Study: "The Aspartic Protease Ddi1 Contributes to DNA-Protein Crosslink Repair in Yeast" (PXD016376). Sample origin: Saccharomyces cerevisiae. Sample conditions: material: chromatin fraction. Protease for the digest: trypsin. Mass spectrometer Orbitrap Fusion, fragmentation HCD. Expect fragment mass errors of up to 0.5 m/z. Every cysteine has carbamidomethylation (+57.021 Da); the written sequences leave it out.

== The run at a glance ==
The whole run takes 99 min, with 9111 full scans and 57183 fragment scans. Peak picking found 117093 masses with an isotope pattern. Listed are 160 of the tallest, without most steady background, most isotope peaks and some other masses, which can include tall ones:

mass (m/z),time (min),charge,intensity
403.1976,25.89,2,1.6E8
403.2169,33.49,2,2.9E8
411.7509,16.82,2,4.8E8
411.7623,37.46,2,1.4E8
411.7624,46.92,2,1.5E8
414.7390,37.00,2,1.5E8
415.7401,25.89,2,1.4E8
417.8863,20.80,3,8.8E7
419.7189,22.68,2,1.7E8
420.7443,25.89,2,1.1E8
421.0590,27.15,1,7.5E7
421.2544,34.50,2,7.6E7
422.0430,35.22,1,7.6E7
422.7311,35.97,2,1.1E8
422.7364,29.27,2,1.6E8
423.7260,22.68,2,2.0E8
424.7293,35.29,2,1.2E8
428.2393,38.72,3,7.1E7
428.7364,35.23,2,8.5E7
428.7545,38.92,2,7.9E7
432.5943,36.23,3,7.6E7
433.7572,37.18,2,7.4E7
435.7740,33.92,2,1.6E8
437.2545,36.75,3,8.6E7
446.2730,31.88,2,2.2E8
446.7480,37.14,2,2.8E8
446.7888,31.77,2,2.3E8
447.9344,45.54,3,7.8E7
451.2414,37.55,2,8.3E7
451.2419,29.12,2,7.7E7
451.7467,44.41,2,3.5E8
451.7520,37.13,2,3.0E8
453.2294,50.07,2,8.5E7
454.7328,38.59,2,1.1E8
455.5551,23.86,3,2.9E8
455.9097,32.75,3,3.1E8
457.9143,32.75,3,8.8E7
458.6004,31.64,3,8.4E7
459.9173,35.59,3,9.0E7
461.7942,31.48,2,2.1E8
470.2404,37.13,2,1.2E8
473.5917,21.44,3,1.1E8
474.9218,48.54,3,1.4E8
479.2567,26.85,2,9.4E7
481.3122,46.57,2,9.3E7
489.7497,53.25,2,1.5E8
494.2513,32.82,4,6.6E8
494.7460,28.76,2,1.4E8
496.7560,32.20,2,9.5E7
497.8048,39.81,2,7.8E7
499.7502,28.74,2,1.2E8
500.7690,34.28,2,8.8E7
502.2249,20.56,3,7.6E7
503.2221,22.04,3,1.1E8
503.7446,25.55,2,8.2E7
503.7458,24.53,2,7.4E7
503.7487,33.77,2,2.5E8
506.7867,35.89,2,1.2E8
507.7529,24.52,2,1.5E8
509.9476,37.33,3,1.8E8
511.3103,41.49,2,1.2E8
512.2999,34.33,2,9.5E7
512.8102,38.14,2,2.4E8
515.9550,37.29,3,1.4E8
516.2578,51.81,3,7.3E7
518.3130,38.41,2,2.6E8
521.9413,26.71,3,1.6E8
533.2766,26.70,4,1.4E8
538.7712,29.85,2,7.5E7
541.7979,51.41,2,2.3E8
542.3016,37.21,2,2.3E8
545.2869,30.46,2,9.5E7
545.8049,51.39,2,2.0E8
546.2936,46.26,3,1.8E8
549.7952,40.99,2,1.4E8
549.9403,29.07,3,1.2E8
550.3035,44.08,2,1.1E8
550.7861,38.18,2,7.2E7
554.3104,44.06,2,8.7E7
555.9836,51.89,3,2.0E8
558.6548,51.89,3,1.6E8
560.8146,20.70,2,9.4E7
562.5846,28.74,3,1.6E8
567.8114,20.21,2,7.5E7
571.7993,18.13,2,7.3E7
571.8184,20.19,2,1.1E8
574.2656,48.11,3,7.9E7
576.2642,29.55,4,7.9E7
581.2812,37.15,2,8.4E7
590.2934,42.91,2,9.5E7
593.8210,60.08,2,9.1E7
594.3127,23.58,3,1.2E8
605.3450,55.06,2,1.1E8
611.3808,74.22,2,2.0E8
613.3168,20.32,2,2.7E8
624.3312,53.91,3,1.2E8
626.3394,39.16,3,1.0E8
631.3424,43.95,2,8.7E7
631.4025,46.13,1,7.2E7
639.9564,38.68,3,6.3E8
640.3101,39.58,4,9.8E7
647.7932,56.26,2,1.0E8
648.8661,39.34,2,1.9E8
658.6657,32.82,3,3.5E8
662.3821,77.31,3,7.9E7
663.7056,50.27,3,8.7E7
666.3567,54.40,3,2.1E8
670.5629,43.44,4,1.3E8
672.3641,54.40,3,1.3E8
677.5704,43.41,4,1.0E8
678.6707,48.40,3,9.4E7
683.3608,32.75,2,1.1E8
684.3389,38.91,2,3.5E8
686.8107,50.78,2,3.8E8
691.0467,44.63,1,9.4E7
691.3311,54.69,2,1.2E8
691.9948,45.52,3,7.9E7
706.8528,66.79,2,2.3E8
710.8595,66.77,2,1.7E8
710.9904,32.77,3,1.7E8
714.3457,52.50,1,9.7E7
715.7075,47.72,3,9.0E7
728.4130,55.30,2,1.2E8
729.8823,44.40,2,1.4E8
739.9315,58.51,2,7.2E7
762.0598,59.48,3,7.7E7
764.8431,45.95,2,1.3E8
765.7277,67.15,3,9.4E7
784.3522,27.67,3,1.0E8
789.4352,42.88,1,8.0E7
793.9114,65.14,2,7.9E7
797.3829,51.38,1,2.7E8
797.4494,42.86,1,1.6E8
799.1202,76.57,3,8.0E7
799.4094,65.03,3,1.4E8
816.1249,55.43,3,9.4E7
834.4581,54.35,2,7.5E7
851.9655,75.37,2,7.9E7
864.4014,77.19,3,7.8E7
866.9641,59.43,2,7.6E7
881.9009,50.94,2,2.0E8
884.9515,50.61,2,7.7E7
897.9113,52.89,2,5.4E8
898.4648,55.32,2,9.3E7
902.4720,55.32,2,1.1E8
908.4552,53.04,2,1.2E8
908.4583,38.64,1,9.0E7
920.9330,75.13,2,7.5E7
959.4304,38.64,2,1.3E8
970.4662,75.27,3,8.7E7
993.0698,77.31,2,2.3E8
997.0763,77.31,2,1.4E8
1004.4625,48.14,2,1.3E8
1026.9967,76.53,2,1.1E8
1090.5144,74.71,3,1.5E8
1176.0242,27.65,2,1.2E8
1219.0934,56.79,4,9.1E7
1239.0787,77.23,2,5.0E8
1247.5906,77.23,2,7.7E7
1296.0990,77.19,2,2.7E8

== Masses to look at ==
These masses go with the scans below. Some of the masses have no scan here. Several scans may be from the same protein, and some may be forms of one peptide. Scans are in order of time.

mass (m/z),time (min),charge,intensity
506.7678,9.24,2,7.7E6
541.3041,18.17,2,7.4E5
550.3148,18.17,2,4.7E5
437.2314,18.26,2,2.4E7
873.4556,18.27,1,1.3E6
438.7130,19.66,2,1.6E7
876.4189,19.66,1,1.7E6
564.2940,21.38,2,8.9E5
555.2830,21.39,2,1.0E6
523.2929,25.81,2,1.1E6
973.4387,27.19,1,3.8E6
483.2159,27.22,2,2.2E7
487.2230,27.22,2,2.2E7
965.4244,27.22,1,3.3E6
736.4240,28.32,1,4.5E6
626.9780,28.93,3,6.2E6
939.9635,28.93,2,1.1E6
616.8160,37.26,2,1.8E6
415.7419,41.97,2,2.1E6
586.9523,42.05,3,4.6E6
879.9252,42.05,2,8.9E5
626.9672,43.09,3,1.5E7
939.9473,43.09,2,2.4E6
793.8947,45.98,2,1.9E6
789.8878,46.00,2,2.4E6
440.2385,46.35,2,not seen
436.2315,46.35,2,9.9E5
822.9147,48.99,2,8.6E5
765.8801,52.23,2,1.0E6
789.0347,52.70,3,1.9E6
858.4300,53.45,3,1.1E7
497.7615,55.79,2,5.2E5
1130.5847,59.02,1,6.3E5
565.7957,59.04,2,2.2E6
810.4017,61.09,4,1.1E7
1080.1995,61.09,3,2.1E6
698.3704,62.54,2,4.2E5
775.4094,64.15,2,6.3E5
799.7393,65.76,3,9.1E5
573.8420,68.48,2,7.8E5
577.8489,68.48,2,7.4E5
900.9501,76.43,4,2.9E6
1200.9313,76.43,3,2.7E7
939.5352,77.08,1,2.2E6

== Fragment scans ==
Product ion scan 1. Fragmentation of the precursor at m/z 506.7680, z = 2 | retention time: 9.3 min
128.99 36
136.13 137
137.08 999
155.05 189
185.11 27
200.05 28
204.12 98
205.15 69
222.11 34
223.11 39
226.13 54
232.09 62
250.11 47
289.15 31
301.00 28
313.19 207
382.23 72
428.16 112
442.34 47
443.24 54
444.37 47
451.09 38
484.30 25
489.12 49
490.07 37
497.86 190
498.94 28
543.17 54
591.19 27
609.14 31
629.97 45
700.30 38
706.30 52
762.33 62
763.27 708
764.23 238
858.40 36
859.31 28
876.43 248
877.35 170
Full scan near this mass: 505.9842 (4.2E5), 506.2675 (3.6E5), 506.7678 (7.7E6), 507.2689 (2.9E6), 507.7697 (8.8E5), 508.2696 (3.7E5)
Fragment matches: 155.05 is y1 +K[+8.0142] | 226.13 is y2 +A | 313.19 is y3 +S | 428.16 is y4 +D | 543.17 is y5 +D | 706.30 is y6 +Y | 763.27 is y7 +G | 382.23 is y7^2+ | 876.43 is y8 +I | 250.11 is b2 +K[+8.0142]I | 700.30 is b6 | 137.08 is y1-H2O | 232.09 is b2-H2O | 289.15 is b3-H2O | 222.11 is a2 | 497.86 is p-H2O^2+ | 136.13 is Y immonium | 764.23 is y7 iso1 | 877.35 is y8 iso1
Putative peptide: K[+8.0142]IGYDDSAK[+8.0142]
Chance of being right: 99%
Protein: S-adenosylmethionine synthase 1 (SAM1, P10659) (or a close relative)

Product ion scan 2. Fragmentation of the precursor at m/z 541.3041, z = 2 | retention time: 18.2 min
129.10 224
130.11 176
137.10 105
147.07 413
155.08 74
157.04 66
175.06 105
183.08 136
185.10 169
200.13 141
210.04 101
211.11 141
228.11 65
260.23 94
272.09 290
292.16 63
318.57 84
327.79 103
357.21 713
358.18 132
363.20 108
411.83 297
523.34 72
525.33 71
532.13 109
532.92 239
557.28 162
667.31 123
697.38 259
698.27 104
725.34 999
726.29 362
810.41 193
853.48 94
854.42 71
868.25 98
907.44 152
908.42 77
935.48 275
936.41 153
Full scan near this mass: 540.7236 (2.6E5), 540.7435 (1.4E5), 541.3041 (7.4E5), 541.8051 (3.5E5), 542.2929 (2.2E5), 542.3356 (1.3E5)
Fragment matches: 147.07 is y1 +K | 260.23 is y2 +L | 357.21 is y3 +P | 525.33 is y5 +PA | 810.41 is y8 +PTS | 272.09 is b2 +RD | 557.28 is b5 +PTS | 327.79 is b6^2+ +P | 725.34 is b7 +A | 363.20 is b7^2+ | 411.83 is b8^2+ +P | 935.48 is b9 +L | 129.10 is a1 or y1-H2O | 907.44 is y9-H2O or a9 | 532.13 is p-H2O^2+ | 358.18 is y3 iso1 | 726.29 is b7 iso1 | 936.41 is b9 iso1
Putative peptide: RDPTSPAPLK
Chance of being right: 99%
Protein: U3 small nucleolar RNA-associated protein 12 (DIP2, Q12220)

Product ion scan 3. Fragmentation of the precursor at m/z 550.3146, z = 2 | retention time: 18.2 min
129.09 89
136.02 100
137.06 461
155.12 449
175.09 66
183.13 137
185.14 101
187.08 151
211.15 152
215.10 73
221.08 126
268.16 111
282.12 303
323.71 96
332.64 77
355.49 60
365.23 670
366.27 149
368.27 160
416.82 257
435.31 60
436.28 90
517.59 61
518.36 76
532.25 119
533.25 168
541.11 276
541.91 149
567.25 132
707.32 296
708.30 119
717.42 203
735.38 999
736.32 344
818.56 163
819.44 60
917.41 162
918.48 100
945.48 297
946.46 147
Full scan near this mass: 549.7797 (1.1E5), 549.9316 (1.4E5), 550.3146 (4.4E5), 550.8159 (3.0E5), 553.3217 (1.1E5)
Fragment matches: 155.12 is y1 +K[+8.0142] | 268.16 is y2 +L | 365.23 is y3 +P | 436.28 is y4 +A | 533.25 is y5 +P | 818.56 is y8 +PTS | 282.12 is b2 +R[+10.0083]D | 567.25 is b5 +PTS | 332.64 is b6^2+ +P | 735.38 is b7 +A | 368.27 is b7^2+ | 416.82 is b8^2+ +P | 945.48 is b9 +L | 137.06 is y1-H2O | 717.42 is b7-H2O | 707.32 is a7 | 541.11 is p-H2O^2+ | 366.27 is y3 iso1 | 736.32 is b7 iso1 | 819.44 is y8 iso1 | 946.46 is b9 iso1
Putative peptide: R[+10.0083]DPTSPAPLK[+8.0142]
Chance of being right: 99%
Protein: U3 small nucleolar RNA-associated protein 12 (DIP2, Q12220)

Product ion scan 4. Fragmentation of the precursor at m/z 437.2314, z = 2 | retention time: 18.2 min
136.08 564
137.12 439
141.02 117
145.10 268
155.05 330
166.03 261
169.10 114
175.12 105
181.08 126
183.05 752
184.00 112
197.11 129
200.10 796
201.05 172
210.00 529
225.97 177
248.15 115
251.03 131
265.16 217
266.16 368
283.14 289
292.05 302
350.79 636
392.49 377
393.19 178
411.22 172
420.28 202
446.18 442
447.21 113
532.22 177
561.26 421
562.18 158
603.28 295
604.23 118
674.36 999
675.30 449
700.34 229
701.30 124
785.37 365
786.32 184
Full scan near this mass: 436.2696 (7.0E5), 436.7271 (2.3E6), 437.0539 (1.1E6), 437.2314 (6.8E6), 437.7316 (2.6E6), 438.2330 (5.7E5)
Fragment matches: 155.05 is y1 +K[+8.0142] | 283.14 is y2 +Q | 446.18 is y3 +Y | 561.26 is y4 +D | 674.36 is y5 +L | 200.10 is b2 +AQ | 265.16 is y2-H2O | 266.16 is y2-NH3 | 183.05 is b2-NH3 | 411.22 is b4-NH3 | 136.08 is Y immonium | 447.21 is y3 iso1 | 562.18 is y4 iso1 | 675.30 is y5 iso1
Putative peptide: AQLDYQK[+8.0142]
Chance of being right: 99%
Protein: S-adenosylmethionine synthase 1 (SAM1, P10659)

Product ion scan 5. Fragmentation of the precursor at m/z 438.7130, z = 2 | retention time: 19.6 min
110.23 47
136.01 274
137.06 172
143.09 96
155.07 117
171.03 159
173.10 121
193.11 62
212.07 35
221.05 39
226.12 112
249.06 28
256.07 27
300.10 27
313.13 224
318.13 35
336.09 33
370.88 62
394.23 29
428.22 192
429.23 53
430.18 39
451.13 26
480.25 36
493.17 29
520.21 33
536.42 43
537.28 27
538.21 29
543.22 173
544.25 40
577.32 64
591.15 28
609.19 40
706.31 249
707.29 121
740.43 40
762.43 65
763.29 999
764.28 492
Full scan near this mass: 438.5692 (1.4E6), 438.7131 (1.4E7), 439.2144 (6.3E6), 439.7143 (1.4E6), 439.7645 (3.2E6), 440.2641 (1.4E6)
Compared with scan 1, the neutral mass is about 136.11 Da lighter. Recurring here: scan 1's y1, y2, y3, y4, y5, y6 and y7.
Fragment matches: 155.07 is y1 +K[+8.0142] | 226.12 is y2 +A | 313.13 is y3 +S | 428.22 is y4 +D | 543.22 is y5 +D | 706.31 is y6 +Y | 763.29 is y7 +G | 171.03 is b2 +IG | 143.09 is a2 | 136.01 is Y immonium | 429.23 is y4 iso1 | 544.25 is y5 iso1 | 707.29 is y6 iso1 | 764.28 is y7 iso1
Putative peptide: IGYDDSAK[+8.0142]
Chance of being right: 99%
Protein: S-adenosylmethionine synthase 1 (SAM1, P10659) (or a close relative)

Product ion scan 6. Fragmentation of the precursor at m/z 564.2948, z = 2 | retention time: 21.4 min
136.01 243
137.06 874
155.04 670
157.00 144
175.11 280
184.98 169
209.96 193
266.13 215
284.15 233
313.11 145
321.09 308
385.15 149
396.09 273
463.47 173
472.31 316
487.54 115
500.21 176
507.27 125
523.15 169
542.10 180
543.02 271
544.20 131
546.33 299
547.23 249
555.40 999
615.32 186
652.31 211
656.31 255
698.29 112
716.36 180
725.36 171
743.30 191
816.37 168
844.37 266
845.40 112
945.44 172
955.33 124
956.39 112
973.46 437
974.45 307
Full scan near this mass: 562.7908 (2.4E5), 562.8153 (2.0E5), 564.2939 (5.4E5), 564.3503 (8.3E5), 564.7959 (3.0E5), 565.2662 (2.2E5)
Fragment matches: 155.04 is y1 +K[+8.0142] | 284.15 is y2 +E | 385.15 is y3 +T | 472.31 is y4 +S | 396.09 is b3 +R[+10.0083]ND | 656.31 is b5 +FL | 743.30 is b6 +S | 844.37 is b7 +T | 973.46 is b8 +E | 137.06 is y1-H2O | 266.13 is y2-H2O | 725.36 is b6-H2O | 955.33 is b8-H2O | 816.37 is a7 | 945.44 is a8 | 555.40 is p-H2O^2+ | 845.40 is b7 iso1 | 974.45 is b8 iso1
Putative peptide: R[+10.0083]NDFLSTEK[+8.0142]
Chance of being right: 99%
Protein: Protein CMS1 (CMS1, Q07897)

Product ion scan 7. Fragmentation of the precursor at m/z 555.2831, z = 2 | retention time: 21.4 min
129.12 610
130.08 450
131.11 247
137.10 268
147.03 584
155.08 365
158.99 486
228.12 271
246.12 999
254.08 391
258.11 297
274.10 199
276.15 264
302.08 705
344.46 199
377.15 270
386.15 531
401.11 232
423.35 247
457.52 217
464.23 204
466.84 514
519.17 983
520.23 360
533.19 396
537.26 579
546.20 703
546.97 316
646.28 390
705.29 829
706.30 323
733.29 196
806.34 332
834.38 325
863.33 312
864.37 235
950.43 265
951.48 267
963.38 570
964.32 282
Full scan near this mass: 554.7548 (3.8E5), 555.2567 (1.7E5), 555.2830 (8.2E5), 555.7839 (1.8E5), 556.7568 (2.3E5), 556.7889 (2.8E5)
Fragment matches: 147.03 is y1 +K | 276.15 is y2 +E | 377.15 is y3 +T | 464.23 is y4 +S | 386.15 is b3 +RND | 533.19 is b4 +F | 646.28 is b5 +L | 733.29 is b6 +S | 834.38 is b7 +T | 963.38 is b8 +E | 258.11 is y2-H2O | 254.08 is b2-NH3 | 129.12 is a1 | 546.20 is p-H2O^2+ | 964.32 is b8 iso1
Putative peptide: RNDFLSTEK
Chance of being right: 99%
Protein: Protein CMS1 (CMS1, Q07897)

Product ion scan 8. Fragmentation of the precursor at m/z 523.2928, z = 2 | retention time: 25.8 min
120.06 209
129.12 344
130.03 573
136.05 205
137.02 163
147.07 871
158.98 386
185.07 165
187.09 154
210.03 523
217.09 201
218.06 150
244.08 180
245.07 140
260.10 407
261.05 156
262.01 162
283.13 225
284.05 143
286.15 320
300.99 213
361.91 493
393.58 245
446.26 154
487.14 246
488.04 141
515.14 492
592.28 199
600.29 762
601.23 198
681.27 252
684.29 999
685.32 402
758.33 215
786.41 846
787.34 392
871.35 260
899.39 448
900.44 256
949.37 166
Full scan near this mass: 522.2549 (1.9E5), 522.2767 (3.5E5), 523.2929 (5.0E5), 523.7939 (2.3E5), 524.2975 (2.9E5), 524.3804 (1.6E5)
Fragment matches: 147.07 is y1 +K | 260.10 is y2 +I | 446.26 is y3 +W | 244.08 is b2 +SR | 487.14 is b4 +NE | 600.29 is b5 +I | 786.41 is b6 +W | 899.39 is b7 +I | 129.12 is y1-H2O | 130.03 is y1-NH3 | 758.33 is a6 | 158.98 is W immonium | 601.23 is b5 iso1 | 787.34 is b6 iso1 | 900.44 is b7 iso1
Putative peptide: SRNEIWIK
Chance of being right: 98%
Protein: Histidine biosynthesis trifunctional protein (HIS4, P00815)

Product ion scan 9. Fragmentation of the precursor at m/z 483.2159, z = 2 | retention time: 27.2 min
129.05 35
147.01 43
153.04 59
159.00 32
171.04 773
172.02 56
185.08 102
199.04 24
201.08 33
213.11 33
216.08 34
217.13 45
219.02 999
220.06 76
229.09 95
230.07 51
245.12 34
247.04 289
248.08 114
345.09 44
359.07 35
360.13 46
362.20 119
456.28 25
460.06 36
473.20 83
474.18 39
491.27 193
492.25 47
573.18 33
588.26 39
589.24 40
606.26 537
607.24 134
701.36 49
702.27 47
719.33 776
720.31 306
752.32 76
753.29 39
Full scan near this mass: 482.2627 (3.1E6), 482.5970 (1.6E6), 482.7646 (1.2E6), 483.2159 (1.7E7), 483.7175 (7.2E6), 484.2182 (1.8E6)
Fragment matches: 147.01 is y1 +K | 362.20 is y3 +NT | 491.27 is y4 +E | 606.26 is y5 +D | 719.33 is y6 +L | 247.04 is b2 +DM | 360.13 is b3 +L | 129.05 is y1-H2O | 345.09 is y3-NH3 | 473.20 is y4-H2O | 588.26 is y5-H2O | 589.24 is y5-NH3 | 229.09 is b2-H2O | 219.02 is a2 | 492.25 is y4 iso1 | 607.24 is y5 iso1 | 720.31 is y6 iso1
Putative peptide: DMLDENTK
Chance of being right: 99%
Protein: S-adenosylmethionine synthase 1 (SAM1, P10659) (or a close relative)

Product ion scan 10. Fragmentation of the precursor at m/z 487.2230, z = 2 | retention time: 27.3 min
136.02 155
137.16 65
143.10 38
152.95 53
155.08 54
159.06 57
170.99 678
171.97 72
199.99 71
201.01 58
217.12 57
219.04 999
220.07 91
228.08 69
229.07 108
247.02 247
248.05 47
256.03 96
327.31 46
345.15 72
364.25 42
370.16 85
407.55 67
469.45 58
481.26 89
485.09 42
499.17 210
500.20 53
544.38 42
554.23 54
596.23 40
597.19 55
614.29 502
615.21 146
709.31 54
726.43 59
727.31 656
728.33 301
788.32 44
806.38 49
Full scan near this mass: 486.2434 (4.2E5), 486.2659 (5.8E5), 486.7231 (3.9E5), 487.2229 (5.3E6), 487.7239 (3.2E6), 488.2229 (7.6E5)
Compared with scan 9, this peptide measures about 8.01 Da heavier. The peaks in common include that scan's b2. Shifted by that mass: scan 9's y1 to 155.08, y3 to 370.16, y4 to 499.17, y5 to 614.29, y6 to 727.31.
Fragment matches: 155.08 is y1 +K[+8.0142] | 256.03 is y2 +T | 370.16 is y3 +N | 499.17 is y4 +E | 614.29 is y5 +D | 727.31 is y6 +L | 364.25 is y6^2+ | 247.02 is b2 +DM | 481.26 is y4-H2O | 596.23 is y5-H2O | 597.19 is y5-NH3 | 709.31 is y6-H2O | 229.07 is b2-H2O | 219.04 is a2 | 500.20 is y4 iso1 | 615.21 is y5 iso1 | 728.33 is y6 iso1
Putative peptide: DMLDENTK[+8.0142]
Chance of being right: 99%
Protein: S-adenosylmethionine synthase 1 (SAM1, P10659) (or a close relative)

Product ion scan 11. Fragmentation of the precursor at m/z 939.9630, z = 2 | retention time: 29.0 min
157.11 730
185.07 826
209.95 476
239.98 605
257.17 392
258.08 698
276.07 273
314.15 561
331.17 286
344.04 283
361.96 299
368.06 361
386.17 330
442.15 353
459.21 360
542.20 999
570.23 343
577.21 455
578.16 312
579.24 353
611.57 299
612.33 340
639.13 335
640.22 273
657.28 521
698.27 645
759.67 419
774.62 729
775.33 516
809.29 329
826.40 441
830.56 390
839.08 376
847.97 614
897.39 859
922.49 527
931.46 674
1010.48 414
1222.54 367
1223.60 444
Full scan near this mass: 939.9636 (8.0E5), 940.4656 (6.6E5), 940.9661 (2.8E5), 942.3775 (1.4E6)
Fragment matches: 276.07 is y2 +EK | 542.20 is y4 +HE | 698.27 is y6 +GV | 826.40 is y7 +Q | 897.39 is y8 +A | 1010.48 is y9 +I | 1222.54 is y11 +PD | 611.57 is y11^2+ | 847.97 is y15^2+ | 185.07 is b2 +AI | 314.15 is b3 +E | 442.15 is b4 +Q | 570.23 is b5 +Q | 657.28 is b6 +S | 157.11 is a2
Putative peptide: AIEQQSPDIAQGVHEEK
Chance of being right: 99%
Protein: S-adenosylmethionine synthase 1 (SAM1, P10659)

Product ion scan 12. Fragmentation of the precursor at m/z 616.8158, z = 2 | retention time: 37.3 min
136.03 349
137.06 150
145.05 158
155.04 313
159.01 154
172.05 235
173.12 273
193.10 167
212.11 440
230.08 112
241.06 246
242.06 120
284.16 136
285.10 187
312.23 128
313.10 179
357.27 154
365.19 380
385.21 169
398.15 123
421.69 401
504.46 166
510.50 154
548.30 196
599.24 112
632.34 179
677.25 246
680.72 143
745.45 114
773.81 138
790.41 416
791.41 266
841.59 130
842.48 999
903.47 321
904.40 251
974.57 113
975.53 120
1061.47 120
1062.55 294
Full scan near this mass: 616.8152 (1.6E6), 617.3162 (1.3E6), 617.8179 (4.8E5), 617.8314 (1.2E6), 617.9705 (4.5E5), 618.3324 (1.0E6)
Fragment matches: 284.16 is y2 +EK[+8.0142] | 385.21 is y3 +T | 548.30 is y4 +Y | 677.25 is y5 +E | 790.41 is y6 +L | 903.47 is y7 +L | 974.57 is y8 +A | 172.05 is b2 +GN | 241.06 is b3-H2O | 312.23 is b4-H2O | 313.10 is b4-NH3 | 155.04 is y1 or b2-NH3 | 1061.47 is y9 or b10-NH3 | 136.03 is Y immonium | 791.41 is y6 iso1
Putative peptide: GNSALLEYTEK[+8.0142]
Chance of being right: 99%
Protein: Histidine biosynthesis trifunctional protein (HIS4, P00815)

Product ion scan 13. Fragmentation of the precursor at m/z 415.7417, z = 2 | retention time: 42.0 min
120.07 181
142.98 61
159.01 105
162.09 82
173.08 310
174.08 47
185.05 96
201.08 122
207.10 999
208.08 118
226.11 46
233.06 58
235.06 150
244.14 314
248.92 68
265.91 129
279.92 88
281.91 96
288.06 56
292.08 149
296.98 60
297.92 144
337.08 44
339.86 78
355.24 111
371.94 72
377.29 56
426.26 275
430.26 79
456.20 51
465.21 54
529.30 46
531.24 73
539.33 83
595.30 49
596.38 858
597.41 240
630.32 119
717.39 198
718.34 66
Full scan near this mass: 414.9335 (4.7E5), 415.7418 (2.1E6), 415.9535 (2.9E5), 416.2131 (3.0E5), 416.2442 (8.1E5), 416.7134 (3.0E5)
Fragment matches: 185.05 is y1 +R[+10.0083] | 355.24 is y3 +GI | 426.26 is y4 +A | 539.33 is y5 +L | 596.38 is y6 +G | 235.06 is b2 +SF | 292.08 is b3 +G | 207.10 is a2 | 120.07 is F immonium | 597.41 is y6 iso1
Putative peptide: SFGLAGIR[+10.0083]
Chance of being right: 99%
Protein: Histidinol-phosphate aminotransferase (HIS5, P07172)

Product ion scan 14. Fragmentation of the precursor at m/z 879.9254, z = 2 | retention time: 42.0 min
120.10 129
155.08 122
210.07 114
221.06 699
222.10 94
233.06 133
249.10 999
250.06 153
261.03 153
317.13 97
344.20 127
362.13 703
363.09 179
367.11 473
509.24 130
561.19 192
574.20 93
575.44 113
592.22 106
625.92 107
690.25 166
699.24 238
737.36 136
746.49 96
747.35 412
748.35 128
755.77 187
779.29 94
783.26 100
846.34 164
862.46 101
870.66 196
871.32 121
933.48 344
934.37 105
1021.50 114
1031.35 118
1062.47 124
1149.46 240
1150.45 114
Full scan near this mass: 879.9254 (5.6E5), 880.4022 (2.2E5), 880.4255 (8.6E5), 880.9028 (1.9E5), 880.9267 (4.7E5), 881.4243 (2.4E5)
Fragment matches: 155.08 is y1 +K[+8.0142] | 367.11 is y3 +PD | 561.19 is y5 +GH | 690.25 is y6 +E | 747.35 is y7 +G | 846.34 is y8 +V | 933.48 is y9 +S | 1062.47 is y10 +E | 1149.46 is y11 +S | 575.44 is y11^2+ | 625.92 is y12^2+ +T | 699.24 is y13^2+ +F | 755.77 is y14^2+ +L | 249.10 is b2 +TF | 362.13 is b3 +L | 509.24 is b4 +F | 344.20 is b3-H2O | 592.22 is b5-H2O | 221.06 is a2 | 120.10 is F immonium | 363.09 is b3 iso1 | 748.35 is y7 iso1 | 934.37 is y9 iso1 | 1150.45 is y11 iso1
Putative peptide: TFLFTSESVGEGHPDK[+8.0142]
Chance of being right: 99%
Protein: S-adenosylmethionine synthase 1 (SAM1, P10659) (or a close relative)

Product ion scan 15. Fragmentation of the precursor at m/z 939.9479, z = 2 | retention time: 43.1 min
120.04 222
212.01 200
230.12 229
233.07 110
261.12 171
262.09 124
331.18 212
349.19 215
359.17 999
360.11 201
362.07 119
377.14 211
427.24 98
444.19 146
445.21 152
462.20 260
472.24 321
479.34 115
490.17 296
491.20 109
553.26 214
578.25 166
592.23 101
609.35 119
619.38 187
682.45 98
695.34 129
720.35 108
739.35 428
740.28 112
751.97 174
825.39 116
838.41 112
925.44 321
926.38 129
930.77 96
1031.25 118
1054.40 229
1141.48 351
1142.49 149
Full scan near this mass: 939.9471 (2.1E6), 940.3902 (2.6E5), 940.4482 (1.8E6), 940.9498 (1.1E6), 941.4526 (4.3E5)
Fragment matches: 262.09 is y2 +DK | 359.17 is y3 +P | 553.26 is y5 +GH | 739.35 is y7 +GE | 838.41 is y8 +V | 925.44 is y9 +S | 1054.40 is y10 +E | 1141.48 is y11 +S | 695.34 is y13^2+ +FT | 230.12 is b3 +AGT | 377.14 is b4 +F | 490.17 is b5 +L | 825.39 is b8 +FTS | 212.01 is b3-H2O | 472.24 is b5-H2O | 619.38 is b6-H2O | 720.35 is b7-H2O | 349.19 is a4 | 462.20 is a5 | 609.35 is a6 | 751.97 is y14^2+ or b15-H2O^2+ | 930.77 is p-H2O^2+ | 120.04 is F immonium | 360.11 is y3 iso1 | 491.20 is b5 iso1 | 740.28 is y7 iso1 | 926.38 is y9 iso1 | 1142.49 is y11 iso1
Putative peptide: AGTFLFTSESVGEGHPDK
Chance of being right: 99%
Protein: S-adenosylmethionine synthase 1 (SAM1, P10659)

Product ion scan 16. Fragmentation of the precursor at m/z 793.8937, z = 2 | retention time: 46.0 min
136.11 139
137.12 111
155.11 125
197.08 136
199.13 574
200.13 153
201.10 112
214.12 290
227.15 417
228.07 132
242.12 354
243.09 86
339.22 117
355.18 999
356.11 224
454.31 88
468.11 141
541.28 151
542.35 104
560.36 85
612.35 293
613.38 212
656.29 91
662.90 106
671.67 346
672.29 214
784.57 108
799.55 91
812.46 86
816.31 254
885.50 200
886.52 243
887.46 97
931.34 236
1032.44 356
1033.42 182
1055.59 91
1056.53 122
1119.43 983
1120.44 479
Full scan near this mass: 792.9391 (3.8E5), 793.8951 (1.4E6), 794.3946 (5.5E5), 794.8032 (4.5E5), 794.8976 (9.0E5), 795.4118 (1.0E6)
Fragment matches: 155.11 is y1 +K[+8.0142] | 339.22 is y3 +AL | 454.31 is y4 +D | 541.28 is y5 +S | 816.31 is y7 +CD | 931.34 is y8 +D | 1032.44 is y9 +T | 1119.43 is y10 +S | 560.36 is y10^2+ | 227.15 is b2 +LL | 355.18 is b3 +Q | 199.13 is a2 | 656.29 is y6 or b6 | 356.11 is b3 iso1 | 1033.42 is y9 iso1 | 1120.44 is y10 iso1
Putative peptide: LLQISTDCDSDALK[+8.0142]
Chance of being right: 99%
Protein: Histidine biosynthesis trifunctional protein (HIS4, P00815)

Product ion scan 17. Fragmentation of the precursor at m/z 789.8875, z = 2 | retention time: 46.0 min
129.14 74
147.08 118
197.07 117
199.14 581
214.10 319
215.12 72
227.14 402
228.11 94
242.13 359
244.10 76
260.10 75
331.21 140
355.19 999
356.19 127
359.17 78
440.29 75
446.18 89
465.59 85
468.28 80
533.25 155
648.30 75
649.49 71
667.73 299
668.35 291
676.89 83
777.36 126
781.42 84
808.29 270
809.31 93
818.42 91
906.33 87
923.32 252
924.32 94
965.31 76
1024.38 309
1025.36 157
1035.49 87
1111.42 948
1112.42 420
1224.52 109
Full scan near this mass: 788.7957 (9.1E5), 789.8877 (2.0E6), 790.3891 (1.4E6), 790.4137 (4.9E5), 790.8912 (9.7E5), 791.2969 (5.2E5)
Compared with scan 16, this peptide measures about 8.01 Da lighter. The peaks in common include scan 16's b2 and b3. Shifted by that mass: that scan's y1 to 147.08, y3 to 331.21, y4 to 446.18, y5 to 533.25, y7 to 808.29.
Fragment matches: 147.08 is y1 +K | 260.10 is y2 +L | 331.21 is y3 +A | 446.18 is y4 +D | 533.25 is y5 +S | 648.30 is y6 +D | 808.29 is y7 +C | 923.32 is y8 +D | 1024.38 is y9 +T | 1111.42 is y10 +S | 1224.52 is y11 +I | 676.89 is y12^2+ +Q | 227.14 is b2 +LL | 355.19 is b3 +Q | 468.28 is b4 +I | 129.14 is y1-H2O | 242.13 is y2-H2O | 906.33 is y8-NH3 | 667.73 is y12-H2O^2+ | 199.14 is a2 | 440.29 is a4 | 356.19 is b3 iso1 | 809.31 is y7 iso1 | 924.32 is y8 iso1 | 1025.36 is y9 iso1 | 1112.42 is y10 iso1
Putative peptide: LLQISTDCDSDALK
Chance of being right: 99%
Protein: Histidine biosynthesis trifunctional protein (HIS4, P00815)

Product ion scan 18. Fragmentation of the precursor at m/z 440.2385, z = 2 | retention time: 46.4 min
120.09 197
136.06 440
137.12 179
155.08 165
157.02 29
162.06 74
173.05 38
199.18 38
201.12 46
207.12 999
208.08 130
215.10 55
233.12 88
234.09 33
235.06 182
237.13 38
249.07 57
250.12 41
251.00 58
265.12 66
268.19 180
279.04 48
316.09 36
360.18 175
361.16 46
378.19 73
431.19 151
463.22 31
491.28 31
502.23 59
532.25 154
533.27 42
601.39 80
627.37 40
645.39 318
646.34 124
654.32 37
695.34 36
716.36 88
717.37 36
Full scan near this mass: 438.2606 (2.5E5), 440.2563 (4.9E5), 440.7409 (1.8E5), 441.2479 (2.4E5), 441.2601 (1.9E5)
Fragment matches: 155.08 is y1 +K[+8.0142] | 268.19 is y2 +L | 502.23 is y4 +SF | 601.39 is y5 +V | 716.36 is y6 +D | 279.04 is b2 +YD | 378.19 is b3 +V | 360.18 is b3-H2O | 431.19 is p-H2O^2+ | 120.09 is F immonium | 361.16 is b3-H2O iso1 | 717.37 is y6 iso1
Putative peptide: YDVSFLK[+8.0142]
Chance of being right: 99%
Protein: ATP-dependent helicase FUN30 (FUN30, P31380)

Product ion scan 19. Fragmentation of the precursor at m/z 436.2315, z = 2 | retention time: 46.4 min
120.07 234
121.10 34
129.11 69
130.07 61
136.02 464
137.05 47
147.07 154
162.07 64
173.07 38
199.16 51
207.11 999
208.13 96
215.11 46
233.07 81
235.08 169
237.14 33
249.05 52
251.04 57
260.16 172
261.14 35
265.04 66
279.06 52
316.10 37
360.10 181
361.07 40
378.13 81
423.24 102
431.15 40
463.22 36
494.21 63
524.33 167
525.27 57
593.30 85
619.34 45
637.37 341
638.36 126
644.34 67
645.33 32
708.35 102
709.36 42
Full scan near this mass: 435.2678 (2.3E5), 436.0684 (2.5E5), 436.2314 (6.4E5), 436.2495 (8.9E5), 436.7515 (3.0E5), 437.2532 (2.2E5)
Relative to scan 18, the neutral mass is about 8.01 Da lighter. Shared peaks include scan 18's b2 and b3. Shifted by that mass: that scan's y1 to 147.07, y2 to 260.16, y4 to 494.21, y5 to 593.30, y6 to 708.35.
Fragment matches: 147.07 is y1 +K | 260.16 is y2 +L | 494.21 is y4 +SF | 593.30 is y5 +V | 708.35 is y6 +D | 279.06 is b2 +YD | 378.13 is b3 +V | 129.11 is y1-H2O | 360.10 is b3-H2O | 251.04 is a2 | 120.07 is F immonium | 709.36 is y6 iso1
Putative peptide: YDVSFLK
Chance of being right: 98%
Protein: ATP-dependent helicase FUN30 (FUN30, P31380)

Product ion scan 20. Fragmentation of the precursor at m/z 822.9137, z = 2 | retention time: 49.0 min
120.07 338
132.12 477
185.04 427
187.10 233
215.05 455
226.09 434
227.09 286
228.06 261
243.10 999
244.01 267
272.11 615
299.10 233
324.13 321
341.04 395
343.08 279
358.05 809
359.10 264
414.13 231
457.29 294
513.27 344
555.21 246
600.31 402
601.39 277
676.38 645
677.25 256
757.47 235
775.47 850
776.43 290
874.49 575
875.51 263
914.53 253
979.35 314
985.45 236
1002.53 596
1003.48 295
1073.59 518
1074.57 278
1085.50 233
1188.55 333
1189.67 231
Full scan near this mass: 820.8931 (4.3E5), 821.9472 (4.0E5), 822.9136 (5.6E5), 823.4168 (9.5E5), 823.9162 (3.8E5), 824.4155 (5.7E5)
Fragment matches: 185.04 is y1 +R[+10.0083] | 513.27 is y4 +NTL | 676.38 is y5 +Y | 775.47 is y6 +V | 874.49 is y7 +V | 1002.53 is y8 +Q | 1073.59 is y9 +A | 1188.55 is y10 +D | 243.10 is b2 +NQ | 358.05 is b3 +D | 457.29 is b4 +V | 985.45 is y8-NH3 | 226.09 is b2-NH3 | 341.04 is b3-NH3 | 555.21 is b5-NH3 | 215.05 is a2 | 359.10 is b3 iso1 | 677.25 is y5 iso1 | 776.43 is y6 iso1 | 875.51 is y7 iso1 | 1003.48 is y8 iso1 | 1074.57 is y9 iso1 | 1189.67 is y10 iso1
Putative peptide: NQDVDAQVVYNTLR[+10.0083]
Chance of being right: 99%
Protein: ER membrane protein complex subunit 2 (EMC2, P47133)

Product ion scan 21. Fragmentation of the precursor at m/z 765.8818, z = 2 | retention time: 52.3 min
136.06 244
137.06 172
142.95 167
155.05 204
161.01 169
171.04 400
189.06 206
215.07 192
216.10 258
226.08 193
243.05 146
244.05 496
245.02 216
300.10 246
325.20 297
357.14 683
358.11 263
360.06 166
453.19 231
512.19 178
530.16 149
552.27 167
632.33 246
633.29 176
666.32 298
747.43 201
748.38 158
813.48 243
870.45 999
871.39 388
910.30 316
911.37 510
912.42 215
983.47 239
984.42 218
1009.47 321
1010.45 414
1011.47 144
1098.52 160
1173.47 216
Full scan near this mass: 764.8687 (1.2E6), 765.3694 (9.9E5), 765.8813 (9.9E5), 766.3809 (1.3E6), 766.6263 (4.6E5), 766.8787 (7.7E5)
Fragment matches: 155.05 is y1 +K[+8.0142] | 325.20 is y3 +GL | 453.19 is y4 +Q | 552.27 is y5 +V | 666.32 is y6 +N | 813.48 is y7 +F | 870.45 is y8 +G | 983.47 is y9 +L | 1098.52 is y10 +D | 189.06 is b2 +ST | 171.04 is b2-H2O | 300.10 is b3-H2O | 530.16 is b5-H2O | 161.01 is a2 | 871.39 is y8 iso1
Putative peptide: STEDDLGFNVQGLK[+8.0142]
Chance of being right: 99%
Protein: U3 small nucleolar RNA-associated protein 12 (DIP2, Q12220)

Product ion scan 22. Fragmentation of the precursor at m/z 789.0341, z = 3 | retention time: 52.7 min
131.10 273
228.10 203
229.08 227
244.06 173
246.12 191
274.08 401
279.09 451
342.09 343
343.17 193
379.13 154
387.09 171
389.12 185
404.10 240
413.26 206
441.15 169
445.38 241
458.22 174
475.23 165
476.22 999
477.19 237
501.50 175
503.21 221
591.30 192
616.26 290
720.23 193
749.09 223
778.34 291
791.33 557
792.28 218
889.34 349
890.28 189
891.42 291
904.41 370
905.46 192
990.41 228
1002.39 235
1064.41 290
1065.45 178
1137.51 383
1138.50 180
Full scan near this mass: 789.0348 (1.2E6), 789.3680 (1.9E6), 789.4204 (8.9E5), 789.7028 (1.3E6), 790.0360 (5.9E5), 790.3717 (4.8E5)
Fragment matches: 379.13 is y3 +HSK[+8.0142] | 476.22 is y4 +P | 591.30 is y5 +D | 720.23 is y6 +E | 791.33 is y7 +A | 904.41 is y8 +L | 1064.41 is y9 +C | 274.08 is b2 +IC | 389.12 is b3 +D | 616.26 is b5 +QV | 889.34 is b8 +SDA | 445.38 is b8^2+ | 1002.39 is b9 +I | 458.22 is y4-H2O | 246.12 is a2 | 477.19 is y4 iso1 | 792.28 is y7 iso1 | 890.28 is b8 iso1 | 905.46 is y8 iso1 | 1065.45 is y9 iso1
Putative peptide: ICDQVSDAILDACLAEDPHSK[+8.0142]
Chance of being right: 99%
Protein: S-adenosylmethionine synthase 1 (SAM1, P10659)

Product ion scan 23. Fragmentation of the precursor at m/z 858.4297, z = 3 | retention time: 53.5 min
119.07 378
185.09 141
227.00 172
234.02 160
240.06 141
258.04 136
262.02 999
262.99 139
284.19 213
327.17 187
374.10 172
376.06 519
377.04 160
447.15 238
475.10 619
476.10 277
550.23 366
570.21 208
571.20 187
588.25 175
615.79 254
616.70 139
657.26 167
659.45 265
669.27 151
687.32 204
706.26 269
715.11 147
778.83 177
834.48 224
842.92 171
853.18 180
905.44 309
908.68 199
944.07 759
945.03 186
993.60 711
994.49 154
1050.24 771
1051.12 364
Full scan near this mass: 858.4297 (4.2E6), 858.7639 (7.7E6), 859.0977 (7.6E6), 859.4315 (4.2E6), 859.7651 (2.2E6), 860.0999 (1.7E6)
Fragment matches: 284.19 is y2 +EK[+8.0142] | 550.23 is y4 +HE | 706.26 is y6 +GV | 834.48 is y7 +Q | 905.44 is y8 +A | 615.79 is y11^2+ +PDI | 659.45 is y12^2+ +S | 908.68 is y16^2+ | 944.07 is y17^2+ +A | 993.60 is y18^2+ +V | 1050.24 is y19^2+ +L | 262.02 is b2 +TC | 376.06 is b3 +N | 475.10 is b4 +V | 588.25 is b5 +L | 687.32 is b6 +V | 842.92 is y15-H2O^2+ | 570.21 is b5-H2O | 669.27 is b6-H2O | 234.02 is a2 | 447.15 is a4 | 377.04 is b3 iso1
Putative peptide: TCNVLVAIEQQSPDIAQGVHEEK[+8.0142]
Chance of being right: 99%
Protein: S-adenosylmethionine synthase 1 (SAM1, P10659)

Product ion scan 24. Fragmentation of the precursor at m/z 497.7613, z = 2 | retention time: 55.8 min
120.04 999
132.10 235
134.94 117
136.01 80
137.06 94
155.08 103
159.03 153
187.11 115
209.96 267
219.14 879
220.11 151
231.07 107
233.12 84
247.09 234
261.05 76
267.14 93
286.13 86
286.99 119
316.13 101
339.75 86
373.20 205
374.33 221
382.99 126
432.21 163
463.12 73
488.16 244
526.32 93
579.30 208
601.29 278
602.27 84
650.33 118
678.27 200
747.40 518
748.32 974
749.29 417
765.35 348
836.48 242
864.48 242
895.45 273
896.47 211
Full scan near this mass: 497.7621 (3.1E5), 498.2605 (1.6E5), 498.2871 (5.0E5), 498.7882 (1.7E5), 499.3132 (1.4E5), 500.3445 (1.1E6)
Fragment matches: 155.08 is y1 +K[+8.0142] | 286.13 is y2 +M | 373.20 is y3 +S | 488.16 is y4 +D | 601.29 is y5 +L | 748.32 is y6 +F | 895.45 is y7 +F | 247.09 is b2 +VF | 137.06 is y1-H2O | 219.14 is a2 | 120.04 is F immonium | 602.27 is y5 iso1 | 749.29 is y6 iso1
Putative peptide: VFFLDSMK[+8.0142]
Chance of being right: 99%
Protein: U3 small nucleolar RNA-associated protein 12 (DIP2, Q12220)

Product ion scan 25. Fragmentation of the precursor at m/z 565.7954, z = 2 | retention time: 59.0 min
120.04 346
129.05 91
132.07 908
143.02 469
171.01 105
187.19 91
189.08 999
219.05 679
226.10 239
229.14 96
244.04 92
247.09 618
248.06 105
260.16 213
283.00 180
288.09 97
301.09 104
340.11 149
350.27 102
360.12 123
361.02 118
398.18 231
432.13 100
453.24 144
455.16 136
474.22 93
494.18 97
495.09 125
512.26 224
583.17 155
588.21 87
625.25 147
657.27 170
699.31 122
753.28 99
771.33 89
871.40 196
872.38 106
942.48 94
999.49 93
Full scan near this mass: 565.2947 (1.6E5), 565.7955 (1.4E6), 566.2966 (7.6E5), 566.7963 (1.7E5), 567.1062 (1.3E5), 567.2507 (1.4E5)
Fragment matches: 132.07 is y1 +L | 189.08 is y2 +G | 260.16 is y3 +A | 432.13 is y5 +GD | 657.27 is y7 +PQ | 771.33 is y9 +GG | 247.09 is b2 +FV | 360.12 is b3 +I | 474.22 is b5 +GG | 699.31 is b7 +PQ | 871.40 is b9 +GD | 942.48 is b10 +A | 999.49 is b11 +G | 171.01 is y2-H2O | 753.28 is y9-H2O | 229.14 is b2-H2O | 219.05 is a2 | 872.38 is b9 iso1
Putative peptide: FVIGGPQGDAGL
Chance of being right: 99%
Protein: S-adenosylmethionine synthase 1 (SAM1, P10659) (or a close relative)

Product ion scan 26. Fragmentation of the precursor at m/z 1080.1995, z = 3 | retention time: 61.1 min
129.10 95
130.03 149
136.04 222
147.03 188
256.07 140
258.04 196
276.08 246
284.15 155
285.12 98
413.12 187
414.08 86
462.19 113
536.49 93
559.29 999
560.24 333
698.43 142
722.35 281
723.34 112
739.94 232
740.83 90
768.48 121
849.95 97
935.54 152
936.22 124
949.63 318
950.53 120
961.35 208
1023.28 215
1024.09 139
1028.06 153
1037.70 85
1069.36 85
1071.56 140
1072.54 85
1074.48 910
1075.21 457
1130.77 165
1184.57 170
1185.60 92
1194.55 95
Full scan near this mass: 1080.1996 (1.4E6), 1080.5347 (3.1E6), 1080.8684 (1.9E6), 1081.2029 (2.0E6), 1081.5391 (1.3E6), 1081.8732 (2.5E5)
Fragment matches: 147.03 is y1 +K | 276.08 is y2 +E | 462.19 is y3 +W | 559.29 is y4 +P | 722.35 is y5 +Y | 1194.55 is y9 | 739.94 is y11^2+ +HF | 768.48 is y12^2+ +G | 849.95 is y13^2+ +Y | 1028.06 is y17^2+ | 698.43 is b6 | 1071.56 is b9 +PIY | 536.49 is b9^2+ | 1184.57 is b10 +L | 949.63 is b17^2+ | 1023.28 is b18^2+ +F | 1130.77 is b20^2+ +TN | 129.10 is y1-H2O | 130.03 is y1-NH3 | 258.04 is y2-H2O | 961.35 is y24^3+ or y7-H2O | 1074.48 is p-H2O^3+ | 136.04 is Y immonium | 560.24 is y4 iso1 | 723.34 is y5 iso1 | 1072.54 is b9 iso1 | 1185.60 is b10 iso1
Putative peptide: ELDLARPIYLPTASYGHFTNQEYPWEK
Chance of being right: 99%
Protein: S-adenosylmethionine synthase 1 (SAM1, P10659)

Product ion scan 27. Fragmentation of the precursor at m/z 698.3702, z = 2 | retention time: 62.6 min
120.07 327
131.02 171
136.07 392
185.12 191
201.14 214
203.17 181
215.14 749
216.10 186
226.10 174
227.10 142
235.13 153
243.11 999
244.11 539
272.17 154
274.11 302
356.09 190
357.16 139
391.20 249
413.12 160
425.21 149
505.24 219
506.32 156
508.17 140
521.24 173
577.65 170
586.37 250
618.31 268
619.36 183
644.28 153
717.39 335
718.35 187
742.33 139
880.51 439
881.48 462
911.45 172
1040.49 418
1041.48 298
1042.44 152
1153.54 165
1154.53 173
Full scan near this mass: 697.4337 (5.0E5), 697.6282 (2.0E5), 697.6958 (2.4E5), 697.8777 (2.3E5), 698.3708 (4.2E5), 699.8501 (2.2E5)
Fragment matches: 391.20 is y3 +FPK | 505.24 is y4 +N | 618.31 is y5 +I | 717.39 is y6 +V | 880.51 is y7 +Y | 1040.49 is y8 +C | 521.24 is y8^2+ | 1153.54 is y9 +L | 243.11 is b2 +IE | 356.09 is b3 +L | 226.10 is y2-H2O | 215.14 is a2 | 120.07 is F immonium | 136.07 is Y immonium | 718.35 is y6 iso1 | 1041.48 is y8 iso1
Putative peptide: IELCYVINFPK
Chance of being right: 99%
Protein: rRNA-processing protein EFG1 (EFG1, Q3E705)

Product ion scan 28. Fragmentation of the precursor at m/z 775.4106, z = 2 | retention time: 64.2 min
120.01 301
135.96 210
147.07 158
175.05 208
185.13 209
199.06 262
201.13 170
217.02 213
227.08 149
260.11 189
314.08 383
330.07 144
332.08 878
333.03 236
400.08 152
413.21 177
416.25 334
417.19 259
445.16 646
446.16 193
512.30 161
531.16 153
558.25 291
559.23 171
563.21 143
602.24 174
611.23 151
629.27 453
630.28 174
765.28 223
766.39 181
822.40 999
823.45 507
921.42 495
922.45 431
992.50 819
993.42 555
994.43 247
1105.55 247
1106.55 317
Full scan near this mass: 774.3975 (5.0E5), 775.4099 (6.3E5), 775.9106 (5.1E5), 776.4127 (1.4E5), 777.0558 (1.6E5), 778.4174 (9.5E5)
Fragment matches: 147.07 is y1 +K | 260.11 is y2 +I | 416.25 is y4 +GV | 531.16 is y5 +D | 602.24 is y6 +A | 765.28 is y7 +Y | 822.40 is y8 +G | 921.42 is y9 +V | 992.50 is y10 +A | 1105.55 is y11 +L | 217.02 is b2 +DT | 332.08 is b3 +D | 445.16 is b4 +L | 558.25 is b5 +L | 629.27 is b6 +A | 199.06 is b2-H2O | 314.08 is b3-H2O | 611.23 is b6-H2O | 135.96 is Y immonium | 446.16 is b4 iso1 | 630.28 is b6 iso1 | 823.45 is y8 iso1 | 993.42 is y10 iso1
Putative peptide: DTDLLAVGYADGVIK
Chance of being right: 99%
Protein: U3 small nucleolar RNA-associated protein 12 (DIP2, Q12220)

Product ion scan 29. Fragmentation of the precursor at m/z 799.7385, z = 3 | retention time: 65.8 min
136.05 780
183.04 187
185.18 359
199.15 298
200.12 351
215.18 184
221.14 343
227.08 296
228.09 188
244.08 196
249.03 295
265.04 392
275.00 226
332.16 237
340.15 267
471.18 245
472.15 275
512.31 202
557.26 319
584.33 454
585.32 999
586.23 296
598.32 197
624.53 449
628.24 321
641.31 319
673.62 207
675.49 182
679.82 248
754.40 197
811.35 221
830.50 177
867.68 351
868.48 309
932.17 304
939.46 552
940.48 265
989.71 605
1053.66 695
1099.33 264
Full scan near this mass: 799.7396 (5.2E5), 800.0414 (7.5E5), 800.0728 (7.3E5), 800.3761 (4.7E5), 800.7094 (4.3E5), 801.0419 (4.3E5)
Fragment matches: 185.18 is y1 +R[+10.0083] | 512.31 is y4 +TIL | 641.31 is y5 +E | 754.40 is y6 +L | 868.48 is y7 +N | 939.46 is y8 +A | 227.08 is b2 +II | 215.18 is b4^2+ +MA | 673.62 is b11^2+ | 340.15 is b3-H2O | 199.15 is a2 | 136.05 is Y immonium | 940.48 is y8 iso1
Putative peptide: IIMAHNEDEEYLANLETILR[+10.0083]
Chance of being right: 90%
Protein: Nucleoporin NUP120 (NUP120, P35729)

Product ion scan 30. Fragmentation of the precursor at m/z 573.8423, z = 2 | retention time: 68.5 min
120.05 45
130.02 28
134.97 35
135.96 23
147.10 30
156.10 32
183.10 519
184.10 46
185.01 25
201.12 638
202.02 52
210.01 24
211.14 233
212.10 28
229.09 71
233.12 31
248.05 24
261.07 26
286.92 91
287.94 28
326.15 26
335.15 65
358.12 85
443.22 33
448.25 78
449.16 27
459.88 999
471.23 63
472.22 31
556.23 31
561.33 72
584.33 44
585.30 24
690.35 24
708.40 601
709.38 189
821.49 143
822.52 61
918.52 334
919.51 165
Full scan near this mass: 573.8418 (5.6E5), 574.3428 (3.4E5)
Fragment matches: 147.10 is y1 +K | 248.05 is y2 +T | 335.15 is y3 +S | 448.25 is y4 +L | 561.33 is y5 +I | 708.40 is y6 +F | 821.49 is y7 +I | 918.52 is y8 +P | 459.88 is y8^2+ | 229.09 is b2 +DI | 326.15 is b3 +P | 130.02 is y1-NH3 | 690.35 is y6-H2O | 211.14 is b2-H2O | 201.12 is a2 | 120.05 is F immonium | 449.16 is y4 iso1 | 709.38 is y6 iso1 | 822.52 is y7 iso1 | 919.51 is y8 iso1
Putative peptide: DIPIFILSTK
Chance of being right: 99%
Protein: ATP-dependent helicase FUN30 (FUN30, P31380)

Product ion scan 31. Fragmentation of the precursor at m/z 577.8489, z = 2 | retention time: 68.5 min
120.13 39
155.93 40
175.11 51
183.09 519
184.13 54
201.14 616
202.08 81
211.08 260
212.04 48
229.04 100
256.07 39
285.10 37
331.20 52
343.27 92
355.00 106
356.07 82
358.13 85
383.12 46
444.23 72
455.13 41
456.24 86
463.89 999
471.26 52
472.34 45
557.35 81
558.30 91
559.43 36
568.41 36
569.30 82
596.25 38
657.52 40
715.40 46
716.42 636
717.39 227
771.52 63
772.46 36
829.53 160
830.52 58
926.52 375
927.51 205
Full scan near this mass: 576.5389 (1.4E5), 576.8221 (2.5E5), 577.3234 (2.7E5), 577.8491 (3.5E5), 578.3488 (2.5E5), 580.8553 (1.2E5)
Compared with scan 30, the neutral mass is about 8.01 Da heavier. The peaks in common include scan 30's b2. Shifted by that mass: that scan's y2 to 256.07, y3 to 343.27, y4 to 456.24, y5 to 569.30, y6 to 716.42.
Fragment matches: 256.07 is y2 +TK[+8.0142] | 343.27 is y3 +S | 456.24 is y4 +L | 569.30 is y5 +I | 285.10 is y5^2+ | 716.42 is y6 +F | 829.53 is y7 +I | 926.52 is y8 +P | 463.89 is y8^2+ | 229.04 is b2 +DI | 211.08 is b2-H2O | 568.41 is b5-H2O | 201.14 is a2 | 558.30 is a5 | 120.13 is F immonium | 717.39 is y6 iso1 | 830.52 is y7 iso1 | 927.51 is y8 iso1
Putative peptide: DIPIFILSTK[+8.0142]
Chance of being right: 99%
Protein: ATP-dependent helicase FUN30 (FUN30, P31380)

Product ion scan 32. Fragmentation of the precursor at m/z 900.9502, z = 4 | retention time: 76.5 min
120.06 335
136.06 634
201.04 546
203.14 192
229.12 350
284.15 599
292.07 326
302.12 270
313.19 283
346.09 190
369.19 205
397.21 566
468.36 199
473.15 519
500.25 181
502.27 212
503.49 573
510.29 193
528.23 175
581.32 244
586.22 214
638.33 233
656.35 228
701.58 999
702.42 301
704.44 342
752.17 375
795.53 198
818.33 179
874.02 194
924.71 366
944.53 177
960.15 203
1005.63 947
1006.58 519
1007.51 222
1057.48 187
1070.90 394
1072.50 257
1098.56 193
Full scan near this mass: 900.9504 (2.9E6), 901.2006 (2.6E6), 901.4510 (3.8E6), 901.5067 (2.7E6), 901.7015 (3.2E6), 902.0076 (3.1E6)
Fragment matches: 284.15 is y2 +HK | 468.36 is y4 +LA | 581.32 is y5 +L | 795.53 is y7 +TI | 1005.63 is y9 +PL | 503.49 is y9^2+ | 701.58 is y13^2+ | 752.17 is y14^2+ +T | 874.02 is y16^2+ +DE | 924.71 is y17^2+ +T | 960.15 is y18^2+ +A | 229.12 is b2 +DL | 473.15 is b4 +ED | 586.22 is b5 +I | 201.04 is a2 | 120.06 is F immonium | 136.06 is Y immonium | 1006.58 is y9 iso1
Putative peptide: DLEDIGAGDQGIMFGYATDETPEGLPLTILLAHK
Chance of being right: 90%
Protein: S-adenosylmethionine synthase 1 (SAM1, P10659)

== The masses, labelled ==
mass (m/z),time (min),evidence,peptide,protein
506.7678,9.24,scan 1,K[+8.0142]IGYDDSAK[+8.0142],SAM1 (or a close relative)
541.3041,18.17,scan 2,RDPTSPAPLK,DIP2
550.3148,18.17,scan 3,R[+10.0083]DPTSPAPLK[+8.0142],DIP2
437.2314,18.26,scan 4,AQLDYQK[+8.0142],SAM1
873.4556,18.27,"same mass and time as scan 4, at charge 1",AQLDYQK[+8.0142],SAM1
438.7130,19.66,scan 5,IGYDDSAK[+8.0142],SAM1 (or a close relative)
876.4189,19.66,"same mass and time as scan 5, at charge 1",IGYDDSAK[+8.0142],SAM1 (or a close relative)
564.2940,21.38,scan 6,R[+10.0083]NDFLSTEK[+8.0142],CMS1
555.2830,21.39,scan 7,RNDFLSTEK,CMS1
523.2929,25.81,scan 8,SRNEIWIK,HIS4
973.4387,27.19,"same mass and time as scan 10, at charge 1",DMLDENTK[+8.0142],SAM1 (or a close relative)
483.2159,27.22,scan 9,DMLDENTK,SAM1 (or a close relative)
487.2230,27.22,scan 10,DMLDENTK[+8.0142],SAM1 (or a close relative)
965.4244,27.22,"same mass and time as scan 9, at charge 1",DMLDENTK,SAM1 (or a close relative)
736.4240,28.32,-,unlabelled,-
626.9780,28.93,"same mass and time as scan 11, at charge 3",AIEQQSPDIAQGVHEEK,SAM1
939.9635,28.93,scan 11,AIEQQSPDIAQGVHEEK,SAM1
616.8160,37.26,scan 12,GNSALLEYTEK[+8.0142],HIS4
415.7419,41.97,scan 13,SFGLAGIR[+10.0083],HIS5
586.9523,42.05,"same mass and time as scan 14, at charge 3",TFLFTSESVGEGHPDK[+8.0142],SAM1 (or a close relative)
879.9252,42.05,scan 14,TFLFTSESVGEGHPDK[+8.0142],SAM1 (or a close relative)
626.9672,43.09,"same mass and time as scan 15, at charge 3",AGTFLFTSESVGEGHPDK,SAM1
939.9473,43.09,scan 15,AGTFLFTSESVGEGHPDK,SAM1
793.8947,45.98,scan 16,LLQISTDCDSDALK[+8.0142],HIS4
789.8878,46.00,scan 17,LLQISTDCDSDALK,HIS4
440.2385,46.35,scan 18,YDVSFLK[+8.0142],FUN30
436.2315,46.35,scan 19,YDVSFLK,FUN30
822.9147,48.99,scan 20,NQDVDAQVVYNTLR[+10.0083],EMC2
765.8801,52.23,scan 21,STEDDLGFNVQGLK[+8.0142],DIP2
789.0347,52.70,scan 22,ICDQVSDAILDACLAEDPHSK[+8.0142],SAM1
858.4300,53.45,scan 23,TCNVLVAIEQQSPDIAQGVHEEK[+8.0142],SAM1
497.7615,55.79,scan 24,VFFLDSMK[+8.0142],DIP2
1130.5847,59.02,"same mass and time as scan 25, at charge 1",FVIGGPQGDAGL,SAM1 (or a close relative)
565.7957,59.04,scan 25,FVIGGPQGDAGL,SAM1 (or a close relative)
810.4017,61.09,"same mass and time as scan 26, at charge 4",ELDLARPIYLPTASYGHFTNQEYPWEK,SAM1
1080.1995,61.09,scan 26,ELDLARPIYLPTASYGHFTNQEYPWEK,SAM1
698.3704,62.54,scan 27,IELCYVINFPK,EFG1
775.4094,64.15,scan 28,DTDLLAVGYADGVIK,DIP2
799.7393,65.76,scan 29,IIMAHNEDEEYLANLETILR[+10.0083],NUP120
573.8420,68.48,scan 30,DIPIFILSTK,FUN30
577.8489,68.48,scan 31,DIPIFILSTK[+8.0142],FUN30
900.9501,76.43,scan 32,DLEDIGAGDQGIMFGYATDETPEGLPLTILLAHK,SAM1
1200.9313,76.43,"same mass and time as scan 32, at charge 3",DLEDIGAGDQGIMFGYATDETPEGLPLTILLAHK,SAM1
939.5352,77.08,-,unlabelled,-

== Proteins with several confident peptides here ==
- Scans 1, 4, 5, 9, 10, 11, 14, 15, 22, 23, 25, 26 and 32: 12 peptides of S-adenosylmethionine synthase 1 (SAM1, P10659). These scans cover residues 2-40, 62-68, 76-84, 90-146, 221-228, 237-248 and 350-376 of its 382 residues. 5 of the peptides could also come from a close relative.
- Scans 2, 3, 21, 24 and 28: 4 peptides of U3 small nucleolar RNA-associated protein 12 (DIP2, Q12220). These scans cover residues 90-104, 372-381, 557-564 and 893-906 of its 943 residues.
- Scans 8, 12, 16 and 17: 3 peptides of Histidine biosynthesis trifunctional protein (HIS4, P00815). These scans cover residues 189-196, 206-219 and 399-409 of its 799 residues.
- Scans 18, 19, 30 and 31: 2 peptides of ATP-dependent helicase FUN30 (FUN30, P31380). These scans cover residues 687-693 and 1017-1026 of its 1131 residues.